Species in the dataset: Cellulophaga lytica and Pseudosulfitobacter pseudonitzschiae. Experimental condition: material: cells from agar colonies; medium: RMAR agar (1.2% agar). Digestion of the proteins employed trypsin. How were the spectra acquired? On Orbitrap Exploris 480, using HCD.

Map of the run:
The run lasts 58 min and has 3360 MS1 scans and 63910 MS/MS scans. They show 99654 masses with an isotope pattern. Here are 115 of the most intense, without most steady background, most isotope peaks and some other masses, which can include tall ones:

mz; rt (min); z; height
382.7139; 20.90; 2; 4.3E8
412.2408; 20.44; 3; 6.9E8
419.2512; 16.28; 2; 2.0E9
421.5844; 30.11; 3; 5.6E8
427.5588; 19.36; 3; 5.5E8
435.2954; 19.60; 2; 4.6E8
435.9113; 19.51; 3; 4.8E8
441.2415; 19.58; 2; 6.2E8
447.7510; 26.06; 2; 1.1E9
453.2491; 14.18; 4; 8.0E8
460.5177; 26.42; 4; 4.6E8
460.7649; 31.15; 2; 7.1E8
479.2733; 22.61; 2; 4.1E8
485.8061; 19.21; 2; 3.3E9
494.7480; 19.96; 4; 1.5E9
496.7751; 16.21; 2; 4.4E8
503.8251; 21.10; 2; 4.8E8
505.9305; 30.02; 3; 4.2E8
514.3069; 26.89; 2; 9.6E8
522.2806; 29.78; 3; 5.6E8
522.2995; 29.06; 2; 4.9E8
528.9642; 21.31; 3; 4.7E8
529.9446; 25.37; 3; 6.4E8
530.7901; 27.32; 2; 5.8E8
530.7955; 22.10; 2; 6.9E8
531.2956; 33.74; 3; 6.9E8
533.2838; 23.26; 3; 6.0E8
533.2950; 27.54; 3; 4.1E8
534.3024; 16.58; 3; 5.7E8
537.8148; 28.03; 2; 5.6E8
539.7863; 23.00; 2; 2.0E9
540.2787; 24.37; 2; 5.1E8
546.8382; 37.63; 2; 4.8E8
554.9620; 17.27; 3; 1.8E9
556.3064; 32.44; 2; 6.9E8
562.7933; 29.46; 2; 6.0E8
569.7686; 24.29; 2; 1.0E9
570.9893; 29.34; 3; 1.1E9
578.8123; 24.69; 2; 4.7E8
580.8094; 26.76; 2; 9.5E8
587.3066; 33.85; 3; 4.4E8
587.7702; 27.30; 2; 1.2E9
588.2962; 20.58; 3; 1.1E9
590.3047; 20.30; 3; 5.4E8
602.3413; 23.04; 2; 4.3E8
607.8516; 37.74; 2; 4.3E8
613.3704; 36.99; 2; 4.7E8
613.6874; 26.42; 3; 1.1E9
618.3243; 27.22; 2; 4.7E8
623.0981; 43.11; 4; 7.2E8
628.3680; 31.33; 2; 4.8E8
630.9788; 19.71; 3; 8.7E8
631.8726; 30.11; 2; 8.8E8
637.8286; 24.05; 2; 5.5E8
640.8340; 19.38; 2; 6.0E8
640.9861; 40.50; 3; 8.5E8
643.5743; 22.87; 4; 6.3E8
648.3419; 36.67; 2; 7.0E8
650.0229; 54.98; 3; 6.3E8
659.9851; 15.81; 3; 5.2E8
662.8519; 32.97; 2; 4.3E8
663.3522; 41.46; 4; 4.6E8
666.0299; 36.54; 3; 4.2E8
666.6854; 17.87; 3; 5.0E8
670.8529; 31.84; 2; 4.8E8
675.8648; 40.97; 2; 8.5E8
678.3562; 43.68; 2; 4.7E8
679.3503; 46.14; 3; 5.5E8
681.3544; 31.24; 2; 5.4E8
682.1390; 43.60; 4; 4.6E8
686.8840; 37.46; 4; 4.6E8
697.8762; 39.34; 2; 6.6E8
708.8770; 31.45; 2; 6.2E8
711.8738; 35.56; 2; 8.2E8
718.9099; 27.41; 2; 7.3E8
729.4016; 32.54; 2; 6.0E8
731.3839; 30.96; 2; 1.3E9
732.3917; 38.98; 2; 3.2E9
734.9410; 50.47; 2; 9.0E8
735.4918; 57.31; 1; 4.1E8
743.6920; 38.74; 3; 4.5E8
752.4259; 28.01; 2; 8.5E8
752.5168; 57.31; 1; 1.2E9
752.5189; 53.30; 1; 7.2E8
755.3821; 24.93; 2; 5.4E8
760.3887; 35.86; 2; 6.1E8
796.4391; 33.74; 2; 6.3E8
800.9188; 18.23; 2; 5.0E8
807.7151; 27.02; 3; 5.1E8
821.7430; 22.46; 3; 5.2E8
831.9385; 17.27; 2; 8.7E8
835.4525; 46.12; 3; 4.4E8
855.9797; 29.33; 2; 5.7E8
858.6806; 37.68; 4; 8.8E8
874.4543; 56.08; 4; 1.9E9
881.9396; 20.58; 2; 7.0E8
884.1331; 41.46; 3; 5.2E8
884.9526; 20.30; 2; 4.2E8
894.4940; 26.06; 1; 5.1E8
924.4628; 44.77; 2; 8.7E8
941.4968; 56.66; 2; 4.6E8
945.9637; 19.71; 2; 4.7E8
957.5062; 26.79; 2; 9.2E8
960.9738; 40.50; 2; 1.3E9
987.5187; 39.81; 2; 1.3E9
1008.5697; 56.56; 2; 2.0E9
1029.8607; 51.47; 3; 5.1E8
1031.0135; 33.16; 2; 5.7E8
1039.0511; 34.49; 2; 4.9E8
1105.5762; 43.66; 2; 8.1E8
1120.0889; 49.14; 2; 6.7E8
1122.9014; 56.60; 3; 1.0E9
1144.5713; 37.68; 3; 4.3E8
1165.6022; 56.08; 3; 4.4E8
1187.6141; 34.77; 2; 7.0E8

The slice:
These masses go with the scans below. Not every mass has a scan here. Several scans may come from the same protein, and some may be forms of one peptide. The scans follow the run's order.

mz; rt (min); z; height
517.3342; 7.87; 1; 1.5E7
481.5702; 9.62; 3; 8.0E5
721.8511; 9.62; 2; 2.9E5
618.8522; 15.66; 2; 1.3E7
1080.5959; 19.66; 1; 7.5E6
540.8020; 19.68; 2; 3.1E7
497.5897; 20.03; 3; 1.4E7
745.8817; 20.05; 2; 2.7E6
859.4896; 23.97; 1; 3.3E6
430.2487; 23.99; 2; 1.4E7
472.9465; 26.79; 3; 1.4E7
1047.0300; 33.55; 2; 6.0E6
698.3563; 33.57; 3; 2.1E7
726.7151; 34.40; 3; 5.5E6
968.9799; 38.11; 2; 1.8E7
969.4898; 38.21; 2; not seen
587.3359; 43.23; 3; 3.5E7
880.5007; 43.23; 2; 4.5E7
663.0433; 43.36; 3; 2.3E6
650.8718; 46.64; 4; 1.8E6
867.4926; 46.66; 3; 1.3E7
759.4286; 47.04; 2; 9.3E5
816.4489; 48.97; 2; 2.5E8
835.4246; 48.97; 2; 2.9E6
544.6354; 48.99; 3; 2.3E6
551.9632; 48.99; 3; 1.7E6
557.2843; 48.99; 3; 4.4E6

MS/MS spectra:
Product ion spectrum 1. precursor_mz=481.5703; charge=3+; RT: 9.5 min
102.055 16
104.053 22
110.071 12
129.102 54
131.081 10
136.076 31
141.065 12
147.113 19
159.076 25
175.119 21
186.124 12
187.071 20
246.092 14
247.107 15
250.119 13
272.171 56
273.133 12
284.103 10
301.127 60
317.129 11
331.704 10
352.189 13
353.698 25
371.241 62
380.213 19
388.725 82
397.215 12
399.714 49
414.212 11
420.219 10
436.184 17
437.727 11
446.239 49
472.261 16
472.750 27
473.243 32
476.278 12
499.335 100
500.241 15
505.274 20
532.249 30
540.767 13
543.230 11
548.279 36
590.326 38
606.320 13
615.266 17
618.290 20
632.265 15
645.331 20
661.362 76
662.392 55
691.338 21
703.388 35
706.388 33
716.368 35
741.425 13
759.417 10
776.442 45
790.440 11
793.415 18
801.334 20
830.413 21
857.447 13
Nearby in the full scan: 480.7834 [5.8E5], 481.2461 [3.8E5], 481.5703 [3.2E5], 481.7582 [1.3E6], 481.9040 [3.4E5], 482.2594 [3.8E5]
Ranking:
- QYASAESPNGKYK (highly likely)
Marked peaks:
102.055 16 imm E
104.053 22 none
110.071 12 none
129.102 54 y1-H2O+
131.081 10 none
136.076 31 imm Y
141.065 12 none
147.113 19 y1+
159.076 25 none
175.119 21 none
186.124 12 none
187.071 20 none
246.092 14 none
247.107 15 none
250.119 13 none
272.171 56 none
273.133 12 none
284.103 10 none
301.127 60 none
317.129 11 none
331.704 10 none
352.189 13 none
353.698 25 y6++
371.241 62 none
380.213 19 none
388.725 82 none
397.215 12 y7++
399.714 49 none
414.212 11 none
420.219 10 none
436.184 17 none
437.727 11 none
446.239 49 none
472.261 16 none
472.750 27 none
473.243 32 none
476.278 12 none
499.335 100 none
500.241 15 none
505.274 20 none
532.249 30 none
540.767 13 y10++
543.230 11 none
548.279 36 none
590.326 38 none
606.320 13 none
615.266 17 none
618.290 20 none
632.265 15 b6-H2O+
645.331 20 none
661.362 76 none
662.392 55 none
691.338 21 none
703.388 35 none
706.388 33 y6+
716.368 35 none
741.425 13 none
759.417 10 none
776.442 45 none
790.440 11 none
793.415 18 y7+
801.334 20 none
830.413 21 none
857.447 13 none
Likely also present: YHIQTSGR (2+), giving 175.119 (y1+) | 301.127 (b2+) | 414.212 (b3+) | 420.219 (y4+) | 548.279 (y5+) | 661.362 (y6+)

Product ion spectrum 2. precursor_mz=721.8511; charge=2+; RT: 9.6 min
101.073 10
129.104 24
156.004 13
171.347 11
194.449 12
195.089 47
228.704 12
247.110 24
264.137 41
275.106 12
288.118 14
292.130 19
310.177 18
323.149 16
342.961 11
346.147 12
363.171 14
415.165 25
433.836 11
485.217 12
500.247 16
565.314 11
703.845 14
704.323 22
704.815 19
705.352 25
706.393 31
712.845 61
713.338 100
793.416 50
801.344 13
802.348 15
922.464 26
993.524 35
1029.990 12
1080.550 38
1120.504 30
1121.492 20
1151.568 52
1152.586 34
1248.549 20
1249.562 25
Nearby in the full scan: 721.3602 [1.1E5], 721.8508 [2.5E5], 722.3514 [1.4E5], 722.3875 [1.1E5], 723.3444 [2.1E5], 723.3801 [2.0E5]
Ranking:
- QYASAESPNGKYK (almost certain)
Marked peaks:
101.073 10 a1+
129.104 24 y1-H2O+
156.004 13 none
171.347 11 none
194.449 12 none
195.089 47 none
228.704 12 none
247.110 24 none
264.137 41 a2+
275.106 12 b2-NH3+
288.118 14 SAE internal
292.130 19 b2+
310.177 18 y2+
323.149 16 none
342.961 11 none
346.147 12 b3-NH3+
363.171 14 b3+
415.165 25 none
433.836 11 none
485.217 12 none
500.247 16 none
565.314 11 none
703.845 14 none
704.323 22 none
704.815 19 none
705.352 25 none
706.393 31 y6+
712.845 61 precursor-H2O++
713.338 100 precursor-NH3++
793.416 50 y7+
801.344 13 none
802.348 15 none
922.464 26 y8+
993.524 35 none
1029.990 12 none
1080.550 38 y10+
1120.504 30 none
1121.492 20 none
1151.568 52 y11+
1152.586 34 none
1248.549 20 none
1249.562 25 none

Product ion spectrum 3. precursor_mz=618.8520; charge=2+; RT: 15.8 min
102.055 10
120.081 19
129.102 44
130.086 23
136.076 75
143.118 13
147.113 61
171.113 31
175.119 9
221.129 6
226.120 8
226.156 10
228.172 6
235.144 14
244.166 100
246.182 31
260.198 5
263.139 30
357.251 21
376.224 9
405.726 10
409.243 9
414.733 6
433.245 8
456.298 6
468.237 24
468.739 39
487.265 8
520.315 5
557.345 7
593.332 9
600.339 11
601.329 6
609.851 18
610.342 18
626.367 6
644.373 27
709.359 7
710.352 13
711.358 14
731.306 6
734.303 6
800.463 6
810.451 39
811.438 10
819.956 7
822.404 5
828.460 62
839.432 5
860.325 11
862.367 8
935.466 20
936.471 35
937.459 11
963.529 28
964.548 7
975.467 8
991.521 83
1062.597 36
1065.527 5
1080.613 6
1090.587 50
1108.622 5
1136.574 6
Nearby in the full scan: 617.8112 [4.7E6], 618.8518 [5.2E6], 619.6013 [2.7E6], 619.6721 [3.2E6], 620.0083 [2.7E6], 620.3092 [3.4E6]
Ranking:
- RSIVTSPSYVK (almost certain)
Marked peaks:
102.055 10 none
120.081 19 none
129.102 44 y1-H2O+
130.086 23 y1-NH3+
136.076 75 imm Y
143.118 13 none
147.113 61 y1+
171.113 31 none
175.119 9 none
221.129 6 none
226.120 8 none
226.156 10 none
228.172 6 y2-H2O+
235.144 14 YV-CO internal
244.166 100 none
246.182 31 y2+
260.198 5 none
263.139 30 YV internal
357.251 21 none
376.224 9 none
405.726 10 b8-H2O++
409.243 9 y3+
414.733 6 b8++
433.245 8 none
456.298 6 b4+
468.237 24 none
468.739 39 none
487.265 8 b9-H2O++
520.315 5 none
557.345 7 b5+
593.332 9 y5+
600.339 11 none
601.329 6 none
609.851 18 precursor-H2O++
610.342 18 precursor-NH3++
626.367 6 b6-H2O+
644.373 27 b6+
709.359 7 none
710.352 13 none
711.358 14 none
731.306 6 none
734.303 6 none
800.463 6 a8+
810.451 39 b8-H2O+
811.438 10 b8-NH3+
819.956 7 none
822.404 5 none
828.460 62 b8+
839.432 5 none
860.325 11 none
862.367 8 none
935.466 20 none
936.471 35 none
937.459 11 none
963.529 28 a9+
964.548 7 none
975.467 8 none
991.521 83 b9+
1062.597 36 y10-H2O+
1065.527 5 none
1080.613 6 none
1090.587 50 b10+
1108.622 5 none
1136.574 6 none

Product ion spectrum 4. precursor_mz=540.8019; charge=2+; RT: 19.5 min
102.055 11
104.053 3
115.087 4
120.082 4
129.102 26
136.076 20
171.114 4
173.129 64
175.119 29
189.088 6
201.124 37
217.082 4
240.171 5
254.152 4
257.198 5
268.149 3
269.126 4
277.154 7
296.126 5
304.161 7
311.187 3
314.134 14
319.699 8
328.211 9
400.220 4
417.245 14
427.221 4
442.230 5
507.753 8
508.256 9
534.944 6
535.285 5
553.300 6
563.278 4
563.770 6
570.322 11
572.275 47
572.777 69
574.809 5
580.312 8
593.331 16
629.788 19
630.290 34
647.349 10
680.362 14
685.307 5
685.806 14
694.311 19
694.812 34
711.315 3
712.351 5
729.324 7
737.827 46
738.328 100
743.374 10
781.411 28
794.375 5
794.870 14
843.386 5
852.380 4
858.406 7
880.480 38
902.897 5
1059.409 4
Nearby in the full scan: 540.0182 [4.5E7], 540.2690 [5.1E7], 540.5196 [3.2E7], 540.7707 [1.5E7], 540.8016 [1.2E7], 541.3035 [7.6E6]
Ranking:
- SIVTSPSYVK (highly likely)
Marked peaks:
102.055 11 none
104.053 3 none
115.087 4 none
120.082 4 none
129.102 26 y1-H2O+
136.076 20 imm Y
171.114 4 none
173.129 64 a2+
175.119 29 none
189.088 6 none
201.124 37 b2+
217.082 4 none
240.171 5 none
254.152 4 none
257.198 5 none
268.149 3 none
269.126 4 none
277.154 7 none
296.126 5 none
304.161 7 none
311.187 3 none
314.134 14 none
319.699 8 none
328.211 9 none
400.220 4 none
417.245 14 none
427.221 4 none
442.230 5 none
507.753 8 none
508.256 9 none
534.944 6 none
535.285 5 none
553.300 6 none
563.278 4 none
563.770 6 none
570.322 11 none
572.275 47 none
572.777 69 none
574.809 5 none
580.312 8 none
593.331 16 y5+
629.788 19 none
630.290 34 none
647.349 10 none
680.362 14 y6+
685.307 5 none
685.806 14 none
694.311 19 none
694.812 34 none
711.315 3 none
712.351 5 none
729.324 7 none
737.827 46 none
738.328 100 none
743.374 10 none
781.411 28 y7+
794.375 5 none
794.870 14 none
843.386 5 none
852.380 4 none
858.406 7 none
880.480 38 y8+
902.897 5 none
1059.409 4 none
Likely also present: KKPTDLSEDERDYYLER (4+), giving 175.119 (y1+) | 257.198 (b2+) | 304.161 (y2+) | 417.245 (y3+) | 570.322 (b5+) | 580.312 (y4+) | 743.374 (y5+) | 858.406 (y6+)

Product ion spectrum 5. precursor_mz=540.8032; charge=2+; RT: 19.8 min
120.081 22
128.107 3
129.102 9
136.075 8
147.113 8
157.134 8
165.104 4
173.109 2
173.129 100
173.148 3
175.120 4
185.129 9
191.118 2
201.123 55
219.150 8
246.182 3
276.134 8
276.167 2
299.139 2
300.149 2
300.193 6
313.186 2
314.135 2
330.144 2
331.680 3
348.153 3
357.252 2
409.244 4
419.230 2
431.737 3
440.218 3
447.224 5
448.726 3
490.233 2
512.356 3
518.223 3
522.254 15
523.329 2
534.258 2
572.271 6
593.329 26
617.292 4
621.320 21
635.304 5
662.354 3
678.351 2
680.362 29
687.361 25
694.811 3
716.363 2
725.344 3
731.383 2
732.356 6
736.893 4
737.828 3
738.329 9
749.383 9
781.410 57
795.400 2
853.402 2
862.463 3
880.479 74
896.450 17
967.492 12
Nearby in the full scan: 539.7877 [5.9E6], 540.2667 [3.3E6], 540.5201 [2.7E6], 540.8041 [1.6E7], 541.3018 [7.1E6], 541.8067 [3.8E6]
Same precursor as scan 4 and at about the same time. Recurring here: that scan's b2+, y5+, y6+, y7+ and y8+.
Ranking:
- SIVTSPSYVK (almost certain)
Marked peaks:
120.081 22 none
128.107 3 none
129.102 9 y1-H2O+
136.075 8 imm Y
147.113 8 y1+
157.134 8 none
165.104 4 none
173.109 2 none
173.129 100 a2+
173.148 3 none
175.120 4 none
185.129 9 none
191.118 2 none
201.123 55 b2+
219.150 8 none
246.182 3 y2+
276.134 8 none
276.167 2 none
299.139 2 none
300.149 2 none
300.193 6 b3+
313.186 2 none
314.135 2 none
330.144 2 PSY-H2O internal
331.680 3 y6-H2O++
348.153 3 PSY internal
357.252 2 none
409.244 4 y3+
419.230 2 none
431.737 3 y8-H2O++
440.218 3 none
447.224 5 PSYV internal
448.726 3 none
490.233 2 none
512.356 3 none
518.223 3 none
522.254 15 none
523.329 2 none
534.258 2 none
572.271 6 none
593.329 26 y5+
617.292 4 none
621.320 21 none
635.304 5 none
662.354 3 y6-H2O+
678.351 2 none
680.362 29 y6+
687.361 25 none
694.811 3 none
716.363 2 none
725.344 3 none
731.383 2 none
732.356 6 none
736.893 4 none
737.828 3 none
738.329 9 none
749.383 9 none
781.410 57 y7+
795.400 2 none
853.402 2 none
862.463 3 y8-H2O+
880.479 74 y8+
896.450 17 none
967.492 12 none
Likely also present: IAFQVSSNSK (2+), giving 185.129 (b2+) | 522.254 (y5+) | 621.320 (y6+) | 749.383 (y7+) | 896.450 (y8+) | 967.492 (y9+)

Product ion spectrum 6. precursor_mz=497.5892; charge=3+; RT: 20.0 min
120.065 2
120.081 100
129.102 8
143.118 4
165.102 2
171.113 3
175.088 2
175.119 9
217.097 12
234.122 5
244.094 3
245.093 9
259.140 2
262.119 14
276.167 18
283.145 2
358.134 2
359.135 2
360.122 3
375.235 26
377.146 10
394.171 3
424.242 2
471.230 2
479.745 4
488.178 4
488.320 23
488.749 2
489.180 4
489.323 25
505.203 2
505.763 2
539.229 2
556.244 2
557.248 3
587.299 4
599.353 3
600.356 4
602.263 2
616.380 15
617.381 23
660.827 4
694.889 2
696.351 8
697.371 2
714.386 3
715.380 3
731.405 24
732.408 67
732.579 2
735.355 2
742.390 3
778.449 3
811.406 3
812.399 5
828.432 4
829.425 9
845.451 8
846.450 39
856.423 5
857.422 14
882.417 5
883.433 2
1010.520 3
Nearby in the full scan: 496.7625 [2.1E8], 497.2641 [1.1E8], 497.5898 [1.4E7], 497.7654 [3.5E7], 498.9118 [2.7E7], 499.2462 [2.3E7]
Ranking:
- VAFYKFDEKESK (almost certain)
Marked peaks:
120.065 2 none
120.081 100 imm F
129.102 8 y1-H2O+
143.118 4 a2+
165.102 2 none
171.113 3 b2+
175.088 2 none
175.119 9 none
217.097 12 none
234.122 5 none
244.094 3 none
245.093 9 none
259.140 2 none
262.119 14 none
276.167 18 none
283.145 2 none
358.134 2 none
359.135 2 none
360.122 3 none
375.235 26 none
377.146 10 none
394.171 3 none
424.242 2 none
471.230 2 none
479.745 4 none
488.178 4 none
488.320 23 none
488.749 2 none
489.180 4 none
489.323 25 none
505.203 2 none
505.763 2 y8++
539.229 2 none
556.244 2 none
557.248 3 none
587.299 4 y9++
599.353 3 none
600.356 4 none
602.263 2 none
616.380 15 none
617.381 23 none
660.827 4 y10++
694.889 2 none
696.351 8 y11++
697.371 2 none
714.386 3 none
715.380 3 none
731.405 24 none
732.408 67 none
732.579 2 none
735.355 2 y6+
742.390 3 none
778.449 3 none
811.406 3 none
812.399 5 none
828.432 4 none
829.425 9 none
845.451 8 none
846.450 39 none
856.423 5 none
857.422 14 none
882.417 5 y7+
883.433 2 none
1010.520 3 y8+
Likely also present: FNDQLVTR (2+), giving 175.119 (y1+) | 262.119 (b2+) | 276.167 (y2+) | 375.235 (y3+) | 377.146 (b3+) | 488.320 (y4+) | 505.203 (b4+) | 616.380 (y5+) | 731.405 (y6+) | 845.451 (y7+)

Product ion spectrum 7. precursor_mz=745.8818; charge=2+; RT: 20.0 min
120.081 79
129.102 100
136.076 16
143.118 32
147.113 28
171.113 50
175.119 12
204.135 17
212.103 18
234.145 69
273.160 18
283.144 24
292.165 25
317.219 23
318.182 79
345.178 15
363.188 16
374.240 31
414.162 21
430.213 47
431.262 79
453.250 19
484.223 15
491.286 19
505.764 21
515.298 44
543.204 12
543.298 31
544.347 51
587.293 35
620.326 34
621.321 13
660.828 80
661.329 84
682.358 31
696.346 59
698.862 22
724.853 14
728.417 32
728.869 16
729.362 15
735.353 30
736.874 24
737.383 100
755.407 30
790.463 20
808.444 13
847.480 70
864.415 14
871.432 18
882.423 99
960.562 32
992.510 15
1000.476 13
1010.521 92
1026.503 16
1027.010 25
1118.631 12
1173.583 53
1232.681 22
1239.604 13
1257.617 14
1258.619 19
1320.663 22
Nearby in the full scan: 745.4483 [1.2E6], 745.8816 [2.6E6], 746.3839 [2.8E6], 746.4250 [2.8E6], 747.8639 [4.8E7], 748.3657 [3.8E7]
The same neutral mass as scan 6, in a different charge state and at about the same time. Shared peaks include scan 6's b2+, y6+, y7+, y8+, y8++, y9++, y10++ and y11++.
Ranking:
- VAFYKFDEKESK (almost certain)
Marked peaks:
120.081 79 imm F
129.102 100 y1-H2O+
136.076 16 imm Y
143.118 32 a2+
147.113 28 y1+
171.113 50 b2+
175.119 12 none
204.135 17 none
212.103 18 none
234.145 69 y2+
273.160 18 none
283.144 24 none
292.165 25 YK internal
317.219 23 none
318.182 79 b3+
345.178 15 y3-H2O+
363.188 16 y3+
374.240 31 none
414.162 21 none
430.213 47 none
431.262 79 none
453.250 19 none
484.223 15 none
491.286 19 y4+
505.764 21 y8++
515.298 44 none
543.204 12 none
543.298 31 none
544.347 51 none
587.293 35 y9++
620.326 34 y5+
621.321 13 none
660.828 80 y10++
661.329 84 y10++ M+1
682.358 31 none
696.346 59 y11++
698.862 22 none
724.853 14 none
728.417 32 none
728.869 16 none
729.362 15 none
735.353 30 y6+
736.874 24 precursor-H2O++
737.383 100 none
755.407 30 none
790.463 20 none
808.444 13 none
847.480 70 none
864.415 14 y7-H2O+
871.432 18 b7+
882.423 99 y7+
960.562 32 none
992.510 15 y8-H2O+
1000.476 13 b8+
1010.521 92 y8+
1026.503 16 none
1027.010 25 none
1118.631 12 none
1173.583 53 y9+
1232.681 22 none
1239.604 13 b10-H2O+
1257.617 14 b10+
1258.619 19 b10+ M+1
1320.663 22 none

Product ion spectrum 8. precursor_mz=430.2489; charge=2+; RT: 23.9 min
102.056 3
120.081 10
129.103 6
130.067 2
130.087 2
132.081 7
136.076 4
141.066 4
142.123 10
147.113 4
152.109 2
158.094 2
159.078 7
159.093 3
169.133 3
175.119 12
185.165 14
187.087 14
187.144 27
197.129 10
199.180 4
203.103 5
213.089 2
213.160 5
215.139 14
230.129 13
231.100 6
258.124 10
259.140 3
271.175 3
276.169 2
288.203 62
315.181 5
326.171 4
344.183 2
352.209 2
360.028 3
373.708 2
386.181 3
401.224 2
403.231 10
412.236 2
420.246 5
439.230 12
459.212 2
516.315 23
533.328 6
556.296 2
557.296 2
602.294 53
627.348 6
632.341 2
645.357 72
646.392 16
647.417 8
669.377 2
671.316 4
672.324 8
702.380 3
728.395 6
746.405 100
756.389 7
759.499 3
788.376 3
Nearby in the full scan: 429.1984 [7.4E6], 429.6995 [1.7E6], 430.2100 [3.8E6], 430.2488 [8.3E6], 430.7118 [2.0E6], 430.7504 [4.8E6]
Ranking:
- ITELDLR (almost certain)
Marked peaks:
102.056 3 imm E
120.081 10 none
129.103 6 none
130.067 2 none
130.087 2 none
132.081 7 none
136.076 4 none
141.066 4 none
142.123 10 none
147.113 4 none
152.109 2 none
158.094 2 y1-NH3+
159.078 7 none
159.093 3 none
169.133 3 none
175.119 12 y1+
185.165 14 none
187.087 14 none
187.144 27 a2+
197.129 10 b2-H2O+
199.180 4 none
203.103 5 TE-CO internal
213.089 2 TE-H2O internal
213.160 5 none
215.139 14 b2+
230.129 13 none
231.100 6 TE internal
258.124 10 none
259.140 3 none
271.175 3 y2-NH3+
276.169 2 none
288.203 62 y2+
315.181 5 none
326.171 4 b3-H2O+
344.183 2 b3+
352.209 2 none
360.028 3 none
373.708 2 y6++
386.181 3 none
401.224 2 none
403.231 10 y3+
412.236 2 none
420.246 5 none
439.230 12 none
459.212 2 TELD internal
516.315 23 y4+
533.328 6 none
556.296 2 none
557.296 2 none
602.294 53 none
627.348 6 y5-H2O+
632.341 2 none
645.357 72 y5+
646.392 16 none
647.417 8 none
669.377 2 none
671.316 4 none
672.324 8 none
702.380 3 none
728.395 6 y6-H2O+
746.405 100 y6+
756.389 7 none
759.499 3 none
788.376 3 none

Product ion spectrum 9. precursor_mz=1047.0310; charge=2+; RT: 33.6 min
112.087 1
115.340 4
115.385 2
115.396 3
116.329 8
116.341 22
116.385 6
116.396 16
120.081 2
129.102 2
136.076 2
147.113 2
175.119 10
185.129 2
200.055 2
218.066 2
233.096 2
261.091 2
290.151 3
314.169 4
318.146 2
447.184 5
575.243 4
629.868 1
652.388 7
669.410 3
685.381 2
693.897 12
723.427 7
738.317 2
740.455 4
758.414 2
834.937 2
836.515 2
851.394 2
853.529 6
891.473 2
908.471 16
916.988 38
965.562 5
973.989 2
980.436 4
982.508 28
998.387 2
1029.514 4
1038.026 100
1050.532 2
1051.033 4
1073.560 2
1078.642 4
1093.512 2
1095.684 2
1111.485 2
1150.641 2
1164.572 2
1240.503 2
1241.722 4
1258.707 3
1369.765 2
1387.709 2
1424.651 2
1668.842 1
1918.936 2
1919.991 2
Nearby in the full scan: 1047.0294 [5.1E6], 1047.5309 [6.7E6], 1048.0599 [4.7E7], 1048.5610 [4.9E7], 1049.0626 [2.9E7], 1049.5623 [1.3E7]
Ranking:
- EMPGYEQYIEIAPQIRR (almost certain)
Marked peaks:
112.087 1 imm R-NH3
115.340 4 none
115.385 2 none
115.396 3 none
116.329 8 none
116.341 22 none
116.385 6 none
116.396 16 none
120.081 2 none
129.102 2 none
136.076 2 imm Y
147.113 2 none
175.119 10 y1+
185.129 2 IA internal
200.055 2 none
218.066 2 none
233.096 2 a2+
261.091 2 b2+
290.151 3 none
314.169 4 EIA internal
318.146 2 PGY internal
447.184 5 none
575.243 4 PGYEQ internal
629.868 1 y10++
652.388 7 y5-NH3+
669.410 3 y5+
685.381 2 y11-NH3++
693.897 12 y11++
723.427 7 y6-NH3+
738.317 2 none
740.455 4 y6+
758.414 2 y12++
834.937 2 none
836.515 2 y7-NH3+
851.394 2 none
853.529 6 y7+
891.473 2 none
908.471 16 y15-NH3++
916.988 38 y15++
965.562 5 y8-NH3+
973.989 2 y16-NH3++
980.436 4 none
982.508 28 y16++
998.387 2 b8+
1029.514 4 none
1038.026 100 precursor-H2O++
1050.532 2 none
1051.033 4 none
1073.560 2 none
1078.642 4 y9-NH3+
1093.512 2 none
1095.684 2 y9+
1111.485 2 b9+
1150.641 2 none
1164.572 2 none
1240.503 2 b10+
1241.722 4 y10-NH3+
1258.707 3 y10+
1369.765 2 y11-NH3+
1387.709 2 none
1424.651 2 b12+
1668.842 1 none
1918.936 2 b16+
1919.991 2 none

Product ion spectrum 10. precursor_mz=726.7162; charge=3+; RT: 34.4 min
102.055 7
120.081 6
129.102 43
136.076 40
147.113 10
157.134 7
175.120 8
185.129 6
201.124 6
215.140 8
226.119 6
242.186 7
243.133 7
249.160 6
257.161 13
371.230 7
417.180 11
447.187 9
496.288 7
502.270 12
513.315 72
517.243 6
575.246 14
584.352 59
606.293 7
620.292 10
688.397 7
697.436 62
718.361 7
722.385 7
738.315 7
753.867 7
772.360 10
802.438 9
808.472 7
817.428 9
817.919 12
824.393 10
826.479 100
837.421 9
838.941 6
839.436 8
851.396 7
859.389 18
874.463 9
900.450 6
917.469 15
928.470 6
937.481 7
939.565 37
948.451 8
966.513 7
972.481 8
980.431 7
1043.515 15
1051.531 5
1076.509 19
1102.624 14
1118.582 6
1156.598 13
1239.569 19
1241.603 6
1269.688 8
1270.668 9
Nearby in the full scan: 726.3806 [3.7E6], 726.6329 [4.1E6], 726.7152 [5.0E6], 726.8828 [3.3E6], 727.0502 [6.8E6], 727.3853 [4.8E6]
Ranking:
- LKEMPGYEQYIEIAPQIR (almost certain)
Marked peaks:
102.055 7 imm E
120.081 6 none
129.102 43 none
136.076 40 imm Y
147.113 10 none
157.134 7 IA-CO internal
175.120 8 y1+
185.129 6 IA internal
201.124 6 none
215.140 8 IE-CO internal
226.119 6 PQ internal
242.186 7 b2+
243.133 7 IE internal
249.160 6 none
257.161 13 y4++
371.230 7 b3+
417.180 11 none
447.187 9 PGYE internal
496.288 7 y4-NH3+
502.270 12 b4+
513.315 72 y4+
517.243 6 none
575.246 14 PGYEQ internal
584.352 59 y5+
606.293 7 none
620.292 10 b10++
688.397 7 none
697.436 62 y6+
718.361 7 none
722.385 7 none
738.315 7 PGYEQY internal
753.867 7 none
772.360 10 none
802.438 9 none
808.472 7 y7-H2O+
817.428 9 none
817.919 12 none
824.393 10 none
826.479 100 y7+
837.421 9 none
838.941 6 y14++
839.436 8 y14++ M+1
851.396 7 none
859.389 18 none
874.463 9 none
900.450 6 none
917.469 15 none
928.470 6 none
937.481 7 none
939.565 37 y8+
948.451 8 b8+
966.513 7 none
972.481 8 none
980.431 7 none
1043.515 15 none
1051.531 5 none
1076.509 19 b9+
1102.624 14 y9+
1118.582 6 none
1156.598 13 none
1239.569 19 b10+
1241.603 6 none
1269.688 8 none
1270.668 9 none

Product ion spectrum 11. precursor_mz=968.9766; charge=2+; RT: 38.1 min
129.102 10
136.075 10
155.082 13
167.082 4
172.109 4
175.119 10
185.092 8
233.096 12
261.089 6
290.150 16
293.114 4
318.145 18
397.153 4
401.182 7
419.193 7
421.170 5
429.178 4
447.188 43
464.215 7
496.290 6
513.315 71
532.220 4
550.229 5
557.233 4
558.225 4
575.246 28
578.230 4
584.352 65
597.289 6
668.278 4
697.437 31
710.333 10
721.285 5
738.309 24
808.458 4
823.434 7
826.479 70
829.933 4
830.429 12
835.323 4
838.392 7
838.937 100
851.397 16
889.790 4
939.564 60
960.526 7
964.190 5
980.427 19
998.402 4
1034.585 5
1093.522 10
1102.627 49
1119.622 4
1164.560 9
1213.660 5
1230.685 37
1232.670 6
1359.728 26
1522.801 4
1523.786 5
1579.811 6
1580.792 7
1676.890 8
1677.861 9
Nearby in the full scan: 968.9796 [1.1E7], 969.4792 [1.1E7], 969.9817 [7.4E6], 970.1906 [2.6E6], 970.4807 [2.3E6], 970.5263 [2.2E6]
Against scan 9, this peptide measures about 156.11 Da lighter. Recurring here: scan 9's b2+, b8+ and y1+. Shifted by that mass, divided by the ion's charge: that scan's y6+ to 584.352 (y5+ here), y7+ to 697.437 (y6+ here), y9+ to 939.564 (y8+ here), y15++ to 838.937 (y14++ here).
Ranking:
- EMPGYEQYIEIAPQIR (almost certain)
Marked peaks:
129.102 10 none
136.075 10 imm Y
155.082 13 PG internal
167.082 4 none
172.109 4 none
175.119 10 y1+
185.092 8 none
233.096 12 a2+
261.089 6 b2+
290.150 16 none
293.114 4 YE internal
318.145 18 PGY internal
397.153 4 b4-H2O+
401.182 7 none
419.193 7 none
421.170 5 YEQ internal
429.178 4 none
447.188 43 PGYE internal
464.215 7 none
496.290 6 y4-NH3+
513.315 71 y4+
532.220 4 none
550.229 5 a5+
557.233 4 none
558.225 4 none
575.246 28 PGYEQ internal
578.230 4 b5+
584.352 65 y5+
597.289 6 none
668.278 4 none
697.437 31 y6+
710.333 10 none
721.285 5 none
738.309 24 PGYEQY internal
808.458 4 none
823.434 7 none
826.479 70 y7+
829.933 4 y14-H2O++
830.429 12 y14-NH3++
835.323 4 b7+
838.392 7 none
838.937 100 y14++
851.397 16 none
889.790 4 none
939.564 60 y8+
960.526 7 none
964.190 5 none
980.427 19 none
998.402 4 b8+
1034.585 5 none
1093.522 10 none
1102.627 49 y9+
1119.622 4 none
1164.560 9 none
1213.660 5 y10-NH3+
1230.685 37 y10+
1232.670 6 none
1359.728 26 y11+
1522.801 4 y12+
1523.786 5 none
1579.811 6 y13+
1580.792 7 none
1676.890 8 none
1677.861 9 none

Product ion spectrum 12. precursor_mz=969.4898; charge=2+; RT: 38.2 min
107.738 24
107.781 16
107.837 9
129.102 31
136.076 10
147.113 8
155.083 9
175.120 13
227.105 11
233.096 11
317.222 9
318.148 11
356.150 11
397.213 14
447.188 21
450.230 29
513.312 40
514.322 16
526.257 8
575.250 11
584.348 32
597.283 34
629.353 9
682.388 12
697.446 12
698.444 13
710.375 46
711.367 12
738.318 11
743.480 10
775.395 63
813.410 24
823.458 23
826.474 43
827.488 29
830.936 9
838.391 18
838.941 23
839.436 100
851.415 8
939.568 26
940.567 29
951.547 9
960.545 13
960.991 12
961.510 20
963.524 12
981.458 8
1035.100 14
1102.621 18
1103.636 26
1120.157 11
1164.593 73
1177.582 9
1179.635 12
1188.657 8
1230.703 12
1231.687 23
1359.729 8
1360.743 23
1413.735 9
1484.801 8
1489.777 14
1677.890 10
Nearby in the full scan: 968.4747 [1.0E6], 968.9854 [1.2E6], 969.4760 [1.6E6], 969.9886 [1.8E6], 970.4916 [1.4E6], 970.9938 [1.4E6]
Ranking:
- EMPGYEQYIEIAPQIR via the M+1 peak (highly likely)
Marked peaks:
107.738 24 none
107.781 16 none
107.837 9 none
129.102 31 none
136.076 10 imm Y
147.113 8 none
155.083 9 none
175.120 13 y1+
227.105 11 none
233.096 11 a2+
317.222 9 none
318.148 11 none
356.150 11 none
397.213 14 none
447.188 21 none
450.230 29 none
513.312 40 y4+
514.322 16 none
526.257 8 none
575.250 11 none
584.348 32 y5+
597.283 34 none
629.353 9 none
682.388 12 none
697.446 12 y6+
698.444 13 y6+ M+1
710.375 46 none
711.367 12 none
738.318 11 none
743.480 10 none
775.395 63 none
813.410 24 none
823.458 23 none
826.474 43 y7+
827.488 29 none
830.936 9 none
838.391 18 none
838.941 23 y14++
839.436 100 y14++ M+1
851.415 8 none
939.568 26 y8+
940.567 29 y8+ M+1
951.547 9 none
960.545 13 none
960.991 12 none
961.510 20 none
963.524 12 none
981.458 8 none
1035.100 14 none
1102.621 18 y9+
1103.636 26 none
1120.157 11 none
1164.593 73 none
1177.582 9 none
1179.635 12 none
1188.657 8 none
1230.703 12 y10+
1231.687 23 none
1359.729 8 y11+
1360.743 23 y11+ M+1
1413.735 9 none
1484.801 8 none
1489.777 14 none
1677.890 10 none

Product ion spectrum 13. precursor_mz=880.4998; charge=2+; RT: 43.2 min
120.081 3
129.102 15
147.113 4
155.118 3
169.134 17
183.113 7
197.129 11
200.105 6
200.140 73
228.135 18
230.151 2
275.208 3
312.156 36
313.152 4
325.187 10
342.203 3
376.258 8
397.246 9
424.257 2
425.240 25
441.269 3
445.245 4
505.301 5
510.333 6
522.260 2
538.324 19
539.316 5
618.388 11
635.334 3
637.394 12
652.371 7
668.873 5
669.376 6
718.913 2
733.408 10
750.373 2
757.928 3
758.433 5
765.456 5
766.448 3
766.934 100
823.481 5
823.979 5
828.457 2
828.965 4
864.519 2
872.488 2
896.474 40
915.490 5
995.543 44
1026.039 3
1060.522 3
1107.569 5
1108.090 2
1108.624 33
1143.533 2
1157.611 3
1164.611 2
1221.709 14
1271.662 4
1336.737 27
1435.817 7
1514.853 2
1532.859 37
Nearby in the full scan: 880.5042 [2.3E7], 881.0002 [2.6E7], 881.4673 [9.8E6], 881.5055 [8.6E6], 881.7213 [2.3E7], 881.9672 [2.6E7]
Ranking:
- NLPVDLLVYDLETKK (almost certain)
Marked peaks:
120.081 3 none
129.102 15 y1-H2O+
147.113 4 y1+
155.118 3 none
169.134 17 PV-CO internal
183.113 7 none
197.129 11 PV internal
200.105 6 none
200.140 73 a2+
228.135 18 b2+
230.151 2 TK internal
275.208 3 y2+
312.156 36 PVD internal
313.152 4 none
325.187 10 b3+
342.203 3 DLL internal
376.258 8 y3+
397.246 9 none
424.257 2 b4+
425.240 25 LPVD internal
441.269 3 VDLL internal
445.245 4 none
505.301 5 y4+
510.333 6 none
522.260 2 b5-NH3+
538.324 19 PVDLL internal
539.316 5 none
618.388 11 y5+
635.334 3 b6-NH3+
637.394 12 PVDLLV internal
652.371 7 b6+
668.873 5 y11++
669.376 6 y11++ M+1
718.913 2 none
733.408 10 y6+
750.373 2 none
757.928 3 y13-H2O++
758.433 5 y13-H2O++ M+1
765.456 5 b7+
766.448 3 none
766.934 100 y13++
823.481 5 y14++
823.979 5 y14++ M+1
828.457 2 none
828.965 4 none
864.519 2 b8+
872.488 2 none
896.474 40 y7+
915.490 5 none
995.543 44 y8+
1026.039 3 none
1060.522 3 none
1107.569 5 none
1108.090 2 none
1108.624 33 y9+
1143.533 2 none
1157.611 3 none
1164.611 2 none
1221.709 14 y10+
1271.662 4 none
1336.737 27 y11+
1435.817 7 y12+
1514.853 2 y13-H2O+
1532.859 37 y13+

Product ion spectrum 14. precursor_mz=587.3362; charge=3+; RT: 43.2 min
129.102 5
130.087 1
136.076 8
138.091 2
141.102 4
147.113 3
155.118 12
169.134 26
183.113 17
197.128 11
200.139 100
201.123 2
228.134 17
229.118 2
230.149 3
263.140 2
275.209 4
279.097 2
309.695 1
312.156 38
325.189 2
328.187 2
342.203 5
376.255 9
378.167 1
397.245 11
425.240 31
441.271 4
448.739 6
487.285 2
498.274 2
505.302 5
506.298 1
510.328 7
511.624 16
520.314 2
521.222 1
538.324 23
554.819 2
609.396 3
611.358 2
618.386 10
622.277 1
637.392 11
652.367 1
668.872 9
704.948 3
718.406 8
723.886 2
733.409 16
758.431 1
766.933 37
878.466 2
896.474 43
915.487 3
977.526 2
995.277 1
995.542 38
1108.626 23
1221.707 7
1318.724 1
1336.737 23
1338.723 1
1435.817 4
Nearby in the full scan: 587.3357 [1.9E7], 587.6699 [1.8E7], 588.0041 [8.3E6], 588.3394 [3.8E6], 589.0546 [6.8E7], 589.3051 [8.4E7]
The same neutral mass as scan 13, at another charge and at about the same time. Recurring here: that scan's y7+, y8+, y9+, y10+, y11+, y11++, y12+ and y13++.
Ranking:
- NLPVDLLVYDLETKK (almost certain)
Marked peaks:
129.102 5 y1-H2O+
130.087 1 y1-NH3+
136.076 8 imm Y
138.091 2 none
141.102 4 none
147.113 3 y1+
155.118 12 none
169.134 26 PV-CO internal
183.113 17 none
197.128 11 PV internal
200.139 100 a2+
201.123 2 DL-CO internal
228.134 17 b2+
229.118 2 DL internal
230.149 3 TK internal
263.140 2 VY internal
275.209 4 y2+
279.097 2 YD internal
309.695 1 y5++
312.156 38 PVD internal
325.189 2 b3+
328.187 2 VDL internal
342.203 5 DLL internal
376.255 9 y3+
378.167 1 VYD internal
397.245 11 none
425.240 31 LPVD internal
441.271 4 VDLL internal
448.739 6 y7++
487.285 2 y4-H2O+
498.274 2 y8++
505.302 5 y4+
506.298 1 none
510.328 7 none
511.624 16 y13+++
520.314 2 none
521.222 1 YDLE internal
538.324 23 PVDLL internal
554.819 2 y9++
609.396 3 none
611.358 2 y10++
618.386 10 y5+
622.277 1 none
637.392 11 PVDLLV internal
652.367 1 b6+
668.872 9 y11++
704.948 3 none
718.406 8 y12++
723.886 2 none
733.409 16 y6+
758.431 1 none
766.933 37 y13++
878.466 2 y7-H2O+
896.474 43 y7+
915.487 3 none
977.526 2 y8-H2O+
995.277 1 none
995.542 38 y8+
1108.626 23 y9+
1221.707 7 y10+
1318.724 1 y11-H2O+
1336.737 23 y11+
1338.723 1 none
1435.817 4 y12+

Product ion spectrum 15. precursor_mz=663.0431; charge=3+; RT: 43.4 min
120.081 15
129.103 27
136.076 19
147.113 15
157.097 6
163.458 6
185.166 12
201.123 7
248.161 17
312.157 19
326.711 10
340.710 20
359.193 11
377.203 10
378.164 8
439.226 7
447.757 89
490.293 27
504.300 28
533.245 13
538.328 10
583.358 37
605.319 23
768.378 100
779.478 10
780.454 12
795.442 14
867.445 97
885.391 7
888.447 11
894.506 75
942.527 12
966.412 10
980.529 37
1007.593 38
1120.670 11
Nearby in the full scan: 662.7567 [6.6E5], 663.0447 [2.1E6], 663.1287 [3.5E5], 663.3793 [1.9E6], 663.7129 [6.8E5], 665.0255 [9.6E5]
Ranking:
- VGAKNLPVDLLVYDLETK (almost certain)
Marked peaks:
120.081 15 none
129.103 27 a2+
136.076 19 imm Y
147.113 15 y1+
157.097 6 b2+
163.458 6 none
185.166 12 none
201.123 7 none
248.161 17 y2+
312.157 19 PVD internal
326.711 10 none
340.710 20 b7++
359.193 11 y3-H2O+
377.203 10 y3+
378.164 8 VYD internal
439.226 7 none
447.757 89 b9++
490.293 27 y4+
504.300 28 b10++
533.245 13 none
538.328 10 PVDLL internal
583.358 37 b6+
605.319 23 y5+
768.378 100 y6+
779.478 10 b8+
780.454 12 none
795.442 14 none
867.445 97 y7+
885.391 7 none
888.447 11 none
894.506 75 b9+
942.527 12 none
966.412 10 none
980.529 37 y8+
1007.593 38 b10+
1120.670 11 b11+

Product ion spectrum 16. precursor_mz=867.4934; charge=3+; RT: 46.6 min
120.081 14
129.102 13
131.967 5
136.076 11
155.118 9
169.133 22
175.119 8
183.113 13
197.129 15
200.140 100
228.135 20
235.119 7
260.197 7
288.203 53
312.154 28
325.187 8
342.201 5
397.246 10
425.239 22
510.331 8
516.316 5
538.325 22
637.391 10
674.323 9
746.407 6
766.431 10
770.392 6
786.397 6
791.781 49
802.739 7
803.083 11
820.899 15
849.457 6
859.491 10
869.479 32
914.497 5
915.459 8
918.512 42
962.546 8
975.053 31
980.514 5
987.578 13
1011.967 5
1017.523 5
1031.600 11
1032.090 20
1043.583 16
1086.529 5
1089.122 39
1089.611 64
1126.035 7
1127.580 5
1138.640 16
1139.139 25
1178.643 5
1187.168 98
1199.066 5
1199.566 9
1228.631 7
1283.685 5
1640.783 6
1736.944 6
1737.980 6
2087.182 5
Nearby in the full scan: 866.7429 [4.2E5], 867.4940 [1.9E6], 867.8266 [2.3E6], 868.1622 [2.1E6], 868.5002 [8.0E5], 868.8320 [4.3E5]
Compared with scan 14, this peptide measures about 840.47 Da heavier. Recurring here: scan 14's b2+ and b3+. Moved by the same mass, divided by the ion's charge: scan 14's y1+ to 987.578 (y8+ here), y7+ to 1736.944 (y14+ here), y8++ to 918.512 (y15++ here), y9++ to 975.053 (y16++ here), y10++ to 1031.600 (y17++ here).
Ranking:
- NLPVDLLVYDLETKKITELDLR (almost certain)
Marked peaks:
120.081 14 none
129.102 13 none
131.967 5 none
136.076 11 imm Y
155.118 9 none
169.133 22 PV-CO internal
175.119 8 y1+
183.113 13 none
197.129 15 PV internal
200.140 100 a2+
228.135 20 b2+
235.119 7 none
260.197 7 none
288.203 53 y2+
312.154 28 PVD internal
325.187 8 b3+
342.201 5 DLL internal
397.246 10 none
425.239 22 LPVD internal
510.331 8 none
516.316 5 y4+
538.325 22 PVDLL internal
637.391 10 PVDLLV internal
674.323 9 none
746.407 6 y6+
766.431 10 none
770.392 6 none
786.397 6 none
791.781 49 y20+++
802.739 7 none
803.083 11 none
820.899 15 none
849.457 6 none
859.491 10 y7+
869.479 32 none
914.497 5 none
915.459 8 none
918.512 42 y15++
962.546 8 none
975.053 31 y16++
980.514 5 none
987.578 13 y8+
1011.967 5 none
1017.523 5 none
1031.600 11 y17++
1032.090 20 none
1043.583 16 none
1086.529 5 none
1089.122 39 none
1089.611 64 none
1126.035 7 none
1127.580 5 none
1138.640 16 y19++
1139.139 25 y19++ M+1
1178.643 5 none
1187.168 98 y20++
1199.066 5 none
1199.566 9 none
1228.631 7 none
1283.685 5 none
1640.783 6 none
1736.944 6 y14+
1737.980 6 none
2087.182 5 none

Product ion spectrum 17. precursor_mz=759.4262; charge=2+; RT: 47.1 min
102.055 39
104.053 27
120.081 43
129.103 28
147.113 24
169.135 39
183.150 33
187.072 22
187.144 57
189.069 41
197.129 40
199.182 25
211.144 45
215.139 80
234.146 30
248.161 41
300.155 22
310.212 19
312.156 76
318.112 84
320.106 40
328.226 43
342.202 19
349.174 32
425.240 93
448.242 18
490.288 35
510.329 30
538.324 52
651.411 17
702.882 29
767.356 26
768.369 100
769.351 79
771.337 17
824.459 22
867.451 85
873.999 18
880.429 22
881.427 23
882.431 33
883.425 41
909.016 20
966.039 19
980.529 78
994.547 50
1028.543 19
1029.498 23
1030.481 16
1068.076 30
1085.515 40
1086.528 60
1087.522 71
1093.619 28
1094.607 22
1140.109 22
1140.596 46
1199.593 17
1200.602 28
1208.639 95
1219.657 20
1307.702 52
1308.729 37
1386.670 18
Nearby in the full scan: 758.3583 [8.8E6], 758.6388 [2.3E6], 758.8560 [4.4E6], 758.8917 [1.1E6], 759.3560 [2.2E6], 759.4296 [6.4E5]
Against scan 15, this peptide measures about 469.27 Da lighter. Shared peaks include scan 15's y1+, y2+, y4+, y6+, y7+ and y8+. Moved by the same mass: that scan's b8+ to 310.212 (b3+ here), b9+ to 425.240 (b4+ here), b10+ to 538.324 (b5+ here), b11+ to 651.411 (b6+ here).
Ranking:
- LPVDLLVYDLETK (almost certain)
Marked peaks:
102.055 39 imm E
104.053 27 none
120.081 43 none
129.103 28 y1-H2O+
147.113 24 y1+
169.135 39 none
183.150 33 a2+
187.072 22 none
187.144 57 none
189.069 41 none
197.129 40 none
199.182 25 none
211.144 45 b2+
215.139 80 none
234.146 30 none
248.161 41 y2+
300.155 22 none
310.212 19 b3+
312.156 76 PVD internal
318.112 84 none
320.106 40 none
328.226 43 none
342.202 19 DLL internal
349.174 32 none
425.240 93 b4+
448.242 18 none
490.288 35 y4+
510.329 30 a5+
538.324 52 b5+
651.411 17 b6+
702.882 29 y12++
767.356 26 none
768.369 100 y6+
769.351 79 none
771.337 17 none
824.459 22 none
867.451 85 y7+
873.999 18 none
880.429 22 none
881.427 23 none
882.431 33 none
883.425 41 none
909.016 20 none
966.039 19 none
980.529 78 y8+
994.547 50 none
1028.543 19 none
1029.498 23 none
1030.481 16 none
1068.076 30 none
1085.515 40 none
1086.528 60 none
1087.522 71 none
1093.619 28 y9+
1094.607 22 none
1140.109 22 none
1140.596 46 none
1199.593 17 none
1200.602 28 none
1208.639 95 y10+
1219.657 20 none
1307.702 52 y11+
1308.729 37 none
1386.670 18 none

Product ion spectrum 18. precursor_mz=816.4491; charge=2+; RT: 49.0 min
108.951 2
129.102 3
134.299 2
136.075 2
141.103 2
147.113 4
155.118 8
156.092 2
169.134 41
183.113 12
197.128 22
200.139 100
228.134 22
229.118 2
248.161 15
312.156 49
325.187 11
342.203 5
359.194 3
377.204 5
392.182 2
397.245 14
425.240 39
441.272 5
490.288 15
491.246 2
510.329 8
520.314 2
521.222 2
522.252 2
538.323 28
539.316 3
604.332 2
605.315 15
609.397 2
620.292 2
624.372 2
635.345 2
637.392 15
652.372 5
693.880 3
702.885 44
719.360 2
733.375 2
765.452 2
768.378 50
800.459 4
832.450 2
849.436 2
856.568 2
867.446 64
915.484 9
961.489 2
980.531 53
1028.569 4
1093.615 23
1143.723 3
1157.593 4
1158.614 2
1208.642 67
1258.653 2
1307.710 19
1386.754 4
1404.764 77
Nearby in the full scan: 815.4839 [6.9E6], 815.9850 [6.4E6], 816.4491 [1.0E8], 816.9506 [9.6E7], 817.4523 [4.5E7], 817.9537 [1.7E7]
Relative to scan 17, this peptide measures about 114.05 Da heavier. Recurring here: that scan's y4+, y6+, y7+, y8+, y9+, y10+, y11+ and y12++. Shifted by that mass: that scan's b2+ to 325.187 (b3+ here), b5+ to 652.372 (b6+ here), b6+ to 765.452 (b7+ here).
Ranking:
- NLPVDLLVYDLETK (almost certain)
Marked peaks:
108.951 2 none
129.102 3 y1-H2O+
134.299 2 none
136.075 2 imm Y
141.103 2 none
147.113 4 y1+
155.118 8 none
156.092 2 none
169.134 41 PV-CO internal
183.113 12 none
197.128 22 PV internal
200.139 100 a2+
228.134 22 b2+
229.118 2 DL internal
248.161 15 y2+
312.156 49 PVD internal
325.187 11 b3+
342.203 5 DLL internal
359.194 3 y3-H2O+
377.204 5 y3+
392.182 2 YDL internal
397.245 14 none
425.240 39 LPVD internal
441.272 5 VDLL internal
490.288 15 y4+
491.246 2 none
510.329 8 none
520.314 2 none
521.222 2 YDLE internal
522.252 2 b5-NH3+
538.323 28 PVDLL internal
539.316 3 none
604.332 2 none
605.315 15 y5+
609.397 2 none
620.292 2 none
624.372 2 a6+
635.345 2 b6-NH3+
637.392 15 PVDLLV internal
652.372 5 b6+
693.880 3 y12-H2O++
702.885 44 y12++
719.360 2 none
733.375 2 none
765.452 2 b7+
768.378 50 y6+
800.459 4 none
832.450 2 none
849.436 2 y7-H2O+
856.568 2 none
867.446 64 y7+
915.484 9 none
961.489 2 none
980.531 53 y8+
1028.569 4 none
1093.615 23 y9+
1143.723 3 none
1157.593 4 none
1158.614 2 none
1208.642 67 y10+
1258.653 2 none
1307.710 19 y11+
1386.754 4 y12-H2O+
1404.764 77 y12+

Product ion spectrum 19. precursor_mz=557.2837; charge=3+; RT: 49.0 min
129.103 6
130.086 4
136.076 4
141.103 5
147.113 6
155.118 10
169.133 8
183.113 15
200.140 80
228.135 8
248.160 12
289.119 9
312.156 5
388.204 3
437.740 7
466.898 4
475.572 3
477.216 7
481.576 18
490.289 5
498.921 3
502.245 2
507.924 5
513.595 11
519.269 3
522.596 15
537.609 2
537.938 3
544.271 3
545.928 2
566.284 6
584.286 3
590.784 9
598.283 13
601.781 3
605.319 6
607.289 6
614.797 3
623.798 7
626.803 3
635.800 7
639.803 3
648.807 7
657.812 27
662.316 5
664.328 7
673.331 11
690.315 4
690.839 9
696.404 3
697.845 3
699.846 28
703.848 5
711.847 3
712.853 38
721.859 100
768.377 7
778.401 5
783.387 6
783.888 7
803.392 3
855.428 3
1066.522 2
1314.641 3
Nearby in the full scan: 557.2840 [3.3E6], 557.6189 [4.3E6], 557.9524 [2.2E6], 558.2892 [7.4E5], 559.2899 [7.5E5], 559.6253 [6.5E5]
Relative to scan 18, this peptide measures about 37.95 Da heavier. Shared peaks include that scan's b2+, y1+, y2+, y4+, y5+ and y6+. Shifted by that mass, divided by the ion's charge: that scan's b6+ to 690.315, b7+ to 803.392, y12++ to 721.859.
Ranking:
- NLPVDLLVYDLETK, carrying a calcium ion in place of two protons (+37.947 Da) at an undetermined site (highly likely)
Marked peaks:
129.103 6 y1-H2O+
130.086 4 y1-NH3+
136.076 4 imm Y
141.103 5 none
147.113 6 y1+
155.118 10 none
169.133 8 none
183.113 15 none
200.140 80 a2+
228.135 8 b2+
248.160 12 y2+
289.119 9 none
312.156 5 none
388.204 3 none
437.740 7 none
466.898 4 none
475.572 3 none
477.216 7 none
481.576 18 y12+++
490.289 5 y4+
498.921 3 none
502.245 2 none
507.924 5 none
513.595 11 none
519.269 3 y13+++
522.596 15 none
537.609 2 none
537.938 3 none
544.271 3 none
545.928 2 none
566.284 6 none
584.286 3 none
590.784 9 none
598.283 13 none
601.781 3 none
605.319 6 y5+
607.289 6 none
614.797 3 y10-H2O++
623.798 7 y10++
626.803 3 none
635.800 7 none
639.803 3 none
648.807 7 none
657.812 27 none
662.316 5 a6+
664.328 7 y11-H2O++
673.331 11 y11++
690.315 4 b6+
690.839 9 none
696.404 3 none
697.845 3 none
699.846 28 none
703.848 5 none
711.847 3 none
712.853 38 y12-H2O++
721.859 100 y12++
768.377 7 y6+
778.401 5 y13++
783.387 6 none
783.888 7 none
803.392 3 b7+
855.428 3 none
1066.522 2 none
1314.641 3 none

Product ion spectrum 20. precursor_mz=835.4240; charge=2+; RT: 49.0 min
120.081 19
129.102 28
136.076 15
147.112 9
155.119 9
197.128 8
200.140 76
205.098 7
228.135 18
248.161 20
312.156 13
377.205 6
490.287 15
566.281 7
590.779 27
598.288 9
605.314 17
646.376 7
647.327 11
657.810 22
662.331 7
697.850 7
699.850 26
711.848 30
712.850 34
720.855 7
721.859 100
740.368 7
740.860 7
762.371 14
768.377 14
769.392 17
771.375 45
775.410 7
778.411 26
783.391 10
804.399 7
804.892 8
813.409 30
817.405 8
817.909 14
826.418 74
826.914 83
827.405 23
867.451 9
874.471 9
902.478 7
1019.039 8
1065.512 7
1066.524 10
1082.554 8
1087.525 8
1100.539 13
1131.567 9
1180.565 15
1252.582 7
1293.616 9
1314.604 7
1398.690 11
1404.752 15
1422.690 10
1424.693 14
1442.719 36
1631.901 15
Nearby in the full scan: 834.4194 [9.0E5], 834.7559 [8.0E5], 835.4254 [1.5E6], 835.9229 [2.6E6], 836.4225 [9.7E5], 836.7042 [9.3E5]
Same neutral mass and time as scan 19, whose b2+, y2+, y4+, y5+, y6+, y12++ and y13++ recur. So this is probably the same peptide, though this scan can't settle it alone.
Ranking: not identified

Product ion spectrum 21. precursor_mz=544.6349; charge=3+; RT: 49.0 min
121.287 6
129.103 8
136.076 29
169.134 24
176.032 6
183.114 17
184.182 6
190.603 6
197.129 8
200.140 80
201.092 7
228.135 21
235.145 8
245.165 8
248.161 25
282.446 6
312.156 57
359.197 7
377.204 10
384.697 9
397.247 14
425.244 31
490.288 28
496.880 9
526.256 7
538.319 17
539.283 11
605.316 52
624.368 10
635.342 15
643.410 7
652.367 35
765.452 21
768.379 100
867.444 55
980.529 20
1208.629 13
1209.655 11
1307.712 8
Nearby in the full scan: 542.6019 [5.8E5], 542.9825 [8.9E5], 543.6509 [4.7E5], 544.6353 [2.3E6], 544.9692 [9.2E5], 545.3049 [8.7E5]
Same neutral mass as scan 18, in a different charge state and at about the same time. Recurring here: that scan's y2+, y3+, y4+, y5+, y6+, y7+, y8+ and y11+.
Ranking:
- NLPVDLLVYDLETK (almost certain)
Marked peaks:
121.287 6 none
129.103 8 y1-H2O+
136.076 29 imm Y
169.134 24 PV-CO internal
176.032 6 none
183.114 17 none
184.182 6 none
190.603 6 none
197.129 8 PV internal
200.140 80 a2+
201.092 7 none
228.135 21 b2+
235.145 8 none
245.165 8 none
248.161 25 y2+
282.446 6 none
312.156 57 PVD internal
359.197 7 y3-H2O+
377.204 10 y3+
384.697 9 y6++
397.247 14 none
425.244 31 none
490.288 28 y4+
496.880 9 none
526.256 7 none
538.319 17 none
539.283 11 b5+
605.316 52 y5+
624.368 10 a6+
635.342 15 b6-NH3+
643.410 7 none
652.367 35 b6+
765.452 21 b7+
768.379 100 y6+
867.444 55 y7+
980.529 20 y8+
1208.629 13 none
1209.655 11 none
1307.712 8 y11+

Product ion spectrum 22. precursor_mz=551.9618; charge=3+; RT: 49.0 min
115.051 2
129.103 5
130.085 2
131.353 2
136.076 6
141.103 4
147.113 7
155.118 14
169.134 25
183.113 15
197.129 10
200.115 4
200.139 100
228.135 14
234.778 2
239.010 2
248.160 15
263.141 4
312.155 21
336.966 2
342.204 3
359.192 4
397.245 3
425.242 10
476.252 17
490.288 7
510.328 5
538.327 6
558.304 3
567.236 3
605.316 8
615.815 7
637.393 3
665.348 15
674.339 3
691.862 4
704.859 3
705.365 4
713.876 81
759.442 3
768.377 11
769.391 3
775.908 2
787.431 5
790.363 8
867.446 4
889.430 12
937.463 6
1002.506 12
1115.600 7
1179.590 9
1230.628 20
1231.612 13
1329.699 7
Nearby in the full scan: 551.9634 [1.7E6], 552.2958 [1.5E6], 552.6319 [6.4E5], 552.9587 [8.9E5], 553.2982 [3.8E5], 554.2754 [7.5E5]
Ranking: no peptide assigned

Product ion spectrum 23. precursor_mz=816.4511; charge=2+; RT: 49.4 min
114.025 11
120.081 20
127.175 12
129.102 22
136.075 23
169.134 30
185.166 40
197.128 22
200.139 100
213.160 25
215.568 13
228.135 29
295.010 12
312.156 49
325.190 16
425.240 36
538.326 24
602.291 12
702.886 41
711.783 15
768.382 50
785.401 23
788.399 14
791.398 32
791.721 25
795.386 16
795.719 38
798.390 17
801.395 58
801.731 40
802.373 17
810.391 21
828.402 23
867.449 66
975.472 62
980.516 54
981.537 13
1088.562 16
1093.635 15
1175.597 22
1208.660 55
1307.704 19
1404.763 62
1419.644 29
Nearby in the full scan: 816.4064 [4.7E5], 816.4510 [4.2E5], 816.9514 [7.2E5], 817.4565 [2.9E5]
The same precursor as scan 18 and at about the same time. Recurring here: scan 18's y6+, y7+, y8+, y9+, y10+, y11+, y12+ and y12++.
Ranking:
- NLPVDLLVYDLETK (almost certain)
Marked peaks:
114.025 11 none
120.081 20 none
127.175 12 none
129.102 22 y1-H2O+
136.075 23 imm Y
169.134 30 none
185.166 40 none
197.128 22 none
200.139 100 a2+
213.160 25 none
215.568 13 none
228.135 29 b2+
295.010 12 none
312.156 49 PVD internal
325.190 16 b3+
425.240 36 LPVD internal
538.326 24 PVDLL internal
602.291 12 none
702.886 41 y12++
711.783 15 none
768.382 50 y6+
785.401 23 none
788.399 14 none
791.398 32 none
791.721 25 none
795.386 16 none
795.719 38 none
798.390 17 none
801.395 58 none
801.731 40 none
802.373 17 none
810.391 21 none
828.402 23 none
867.449 66 y7+
975.472 62 none
980.516 54 y8+
981.537 13 none
1088.562 16 none
1093.635 15 y9+
1175.597 22 none
1208.660 55 y10+
1307.704 19 y11+
1404.763 62 y12+
1419.644 29 none

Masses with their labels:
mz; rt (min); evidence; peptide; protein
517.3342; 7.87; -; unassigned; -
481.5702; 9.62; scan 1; QYASAESPNGKYK; Dipeptidyl-peptidase IV (F0RF75)
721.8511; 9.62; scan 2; QYASAESPNGKYK; Dipeptidyl-peptidase IV (F0RF75)
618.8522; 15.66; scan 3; RSIVTSPSYVK; Dipeptidyl-peptidase IV (F0RF75)
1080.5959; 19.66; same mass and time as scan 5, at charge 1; SIVTSPSYVK; Dipeptidyl-peptidase IV (F0RF75)
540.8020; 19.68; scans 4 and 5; SIVTSPSYVK; Dipeptidyl-peptidase IV (F0RF75)
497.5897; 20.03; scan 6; VAFYKFDEKESK; Dipeptidyl-peptidase IV (F0RF75)
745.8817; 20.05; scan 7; VAFYKFDEKESK; Dipeptidyl-peptidase IV (F0RF75)
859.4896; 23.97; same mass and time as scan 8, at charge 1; ITELDLR; Dipeptidyl-peptidase IV (F0RF75)
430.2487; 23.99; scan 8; ITELDLR; Dipeptidyl-peptidase IV (F0RF75)
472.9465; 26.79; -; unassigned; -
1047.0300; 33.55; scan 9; EMPGYEQYIEIAPQIRR; Dipeptidyl-peptidase IV (F0RF75)
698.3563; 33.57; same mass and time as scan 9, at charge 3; EMPGYEQYIEIAPQIRR; Dipeptidyl-peptidase IV (F0RF75)
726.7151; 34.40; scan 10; LKEMPGYEQYIEIAPQIR; Dipeptidyl-peptidase IV (F0RF75)
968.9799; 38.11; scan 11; EMPGYEQYIEIAPQIR; Dipeptidyl-peptidase IV (F0RF75)
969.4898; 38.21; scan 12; EMPGYEQYIEIAPQIR via the M+1 peak; Dipeptidyl-peptidase IV (F0RF75)
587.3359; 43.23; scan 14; NLPVDLLVYDLETKK; Dipeptidyl-peptidase IV (F0RF75)
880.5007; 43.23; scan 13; NLPVDLLVYDLETKK; Dipeptidyl-peptidase IV (F0RF75)
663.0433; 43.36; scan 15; VGAKNLPVDLLVYDLETK; Dipeptidyl-peptidase IV (F0RF75)
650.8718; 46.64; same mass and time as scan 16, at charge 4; NLPVDLLVYDLETKKITELDLR; Dipeptidyl-peptidase IV (F0RF75)
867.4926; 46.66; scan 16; NLPVDLLVYDLETKKITELDLR; Dipeptidyl-peptidase IV (F0RF75)
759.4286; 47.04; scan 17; LPVDLLVYDLETK; Dipeptidyl-peptidase IV (F0RF75)
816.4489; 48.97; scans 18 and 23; NLPVDLLVYDLETK; Dipeptidyl-peptidase IV (F0RF75)
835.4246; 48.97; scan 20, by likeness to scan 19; NLPVDLLVYDLETK with a calcium ion in place of two protons (+37.947 Da); the site is not settled; Dipeptidyl-peptidase IV (F0RF75)
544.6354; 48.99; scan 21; NLPVDLLVYDLETK; Dipeptidyl-peptidase IV (F0RF75)
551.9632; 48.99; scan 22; unassigned; -
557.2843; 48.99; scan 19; NLPVDLLVYDLETK, carrying a calcium ion in place of two protons (+37.947 Da) at an undetermined site; Dipeptidyl-peptidase IV (F0RF75)

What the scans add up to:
- Scans 1, 2, 3, 4, 5, 6, 7, 8, 9, 10, 11, 12, 13, 14, 15, 16, 17, 18, 19, 21 and 23: 13 peptides of Dipeptidyl-peptidase IV (Celly_3275, F0RF75). These scans cover residues 26-54, 103-115, 174-185 and 208-233 of its 689 residues.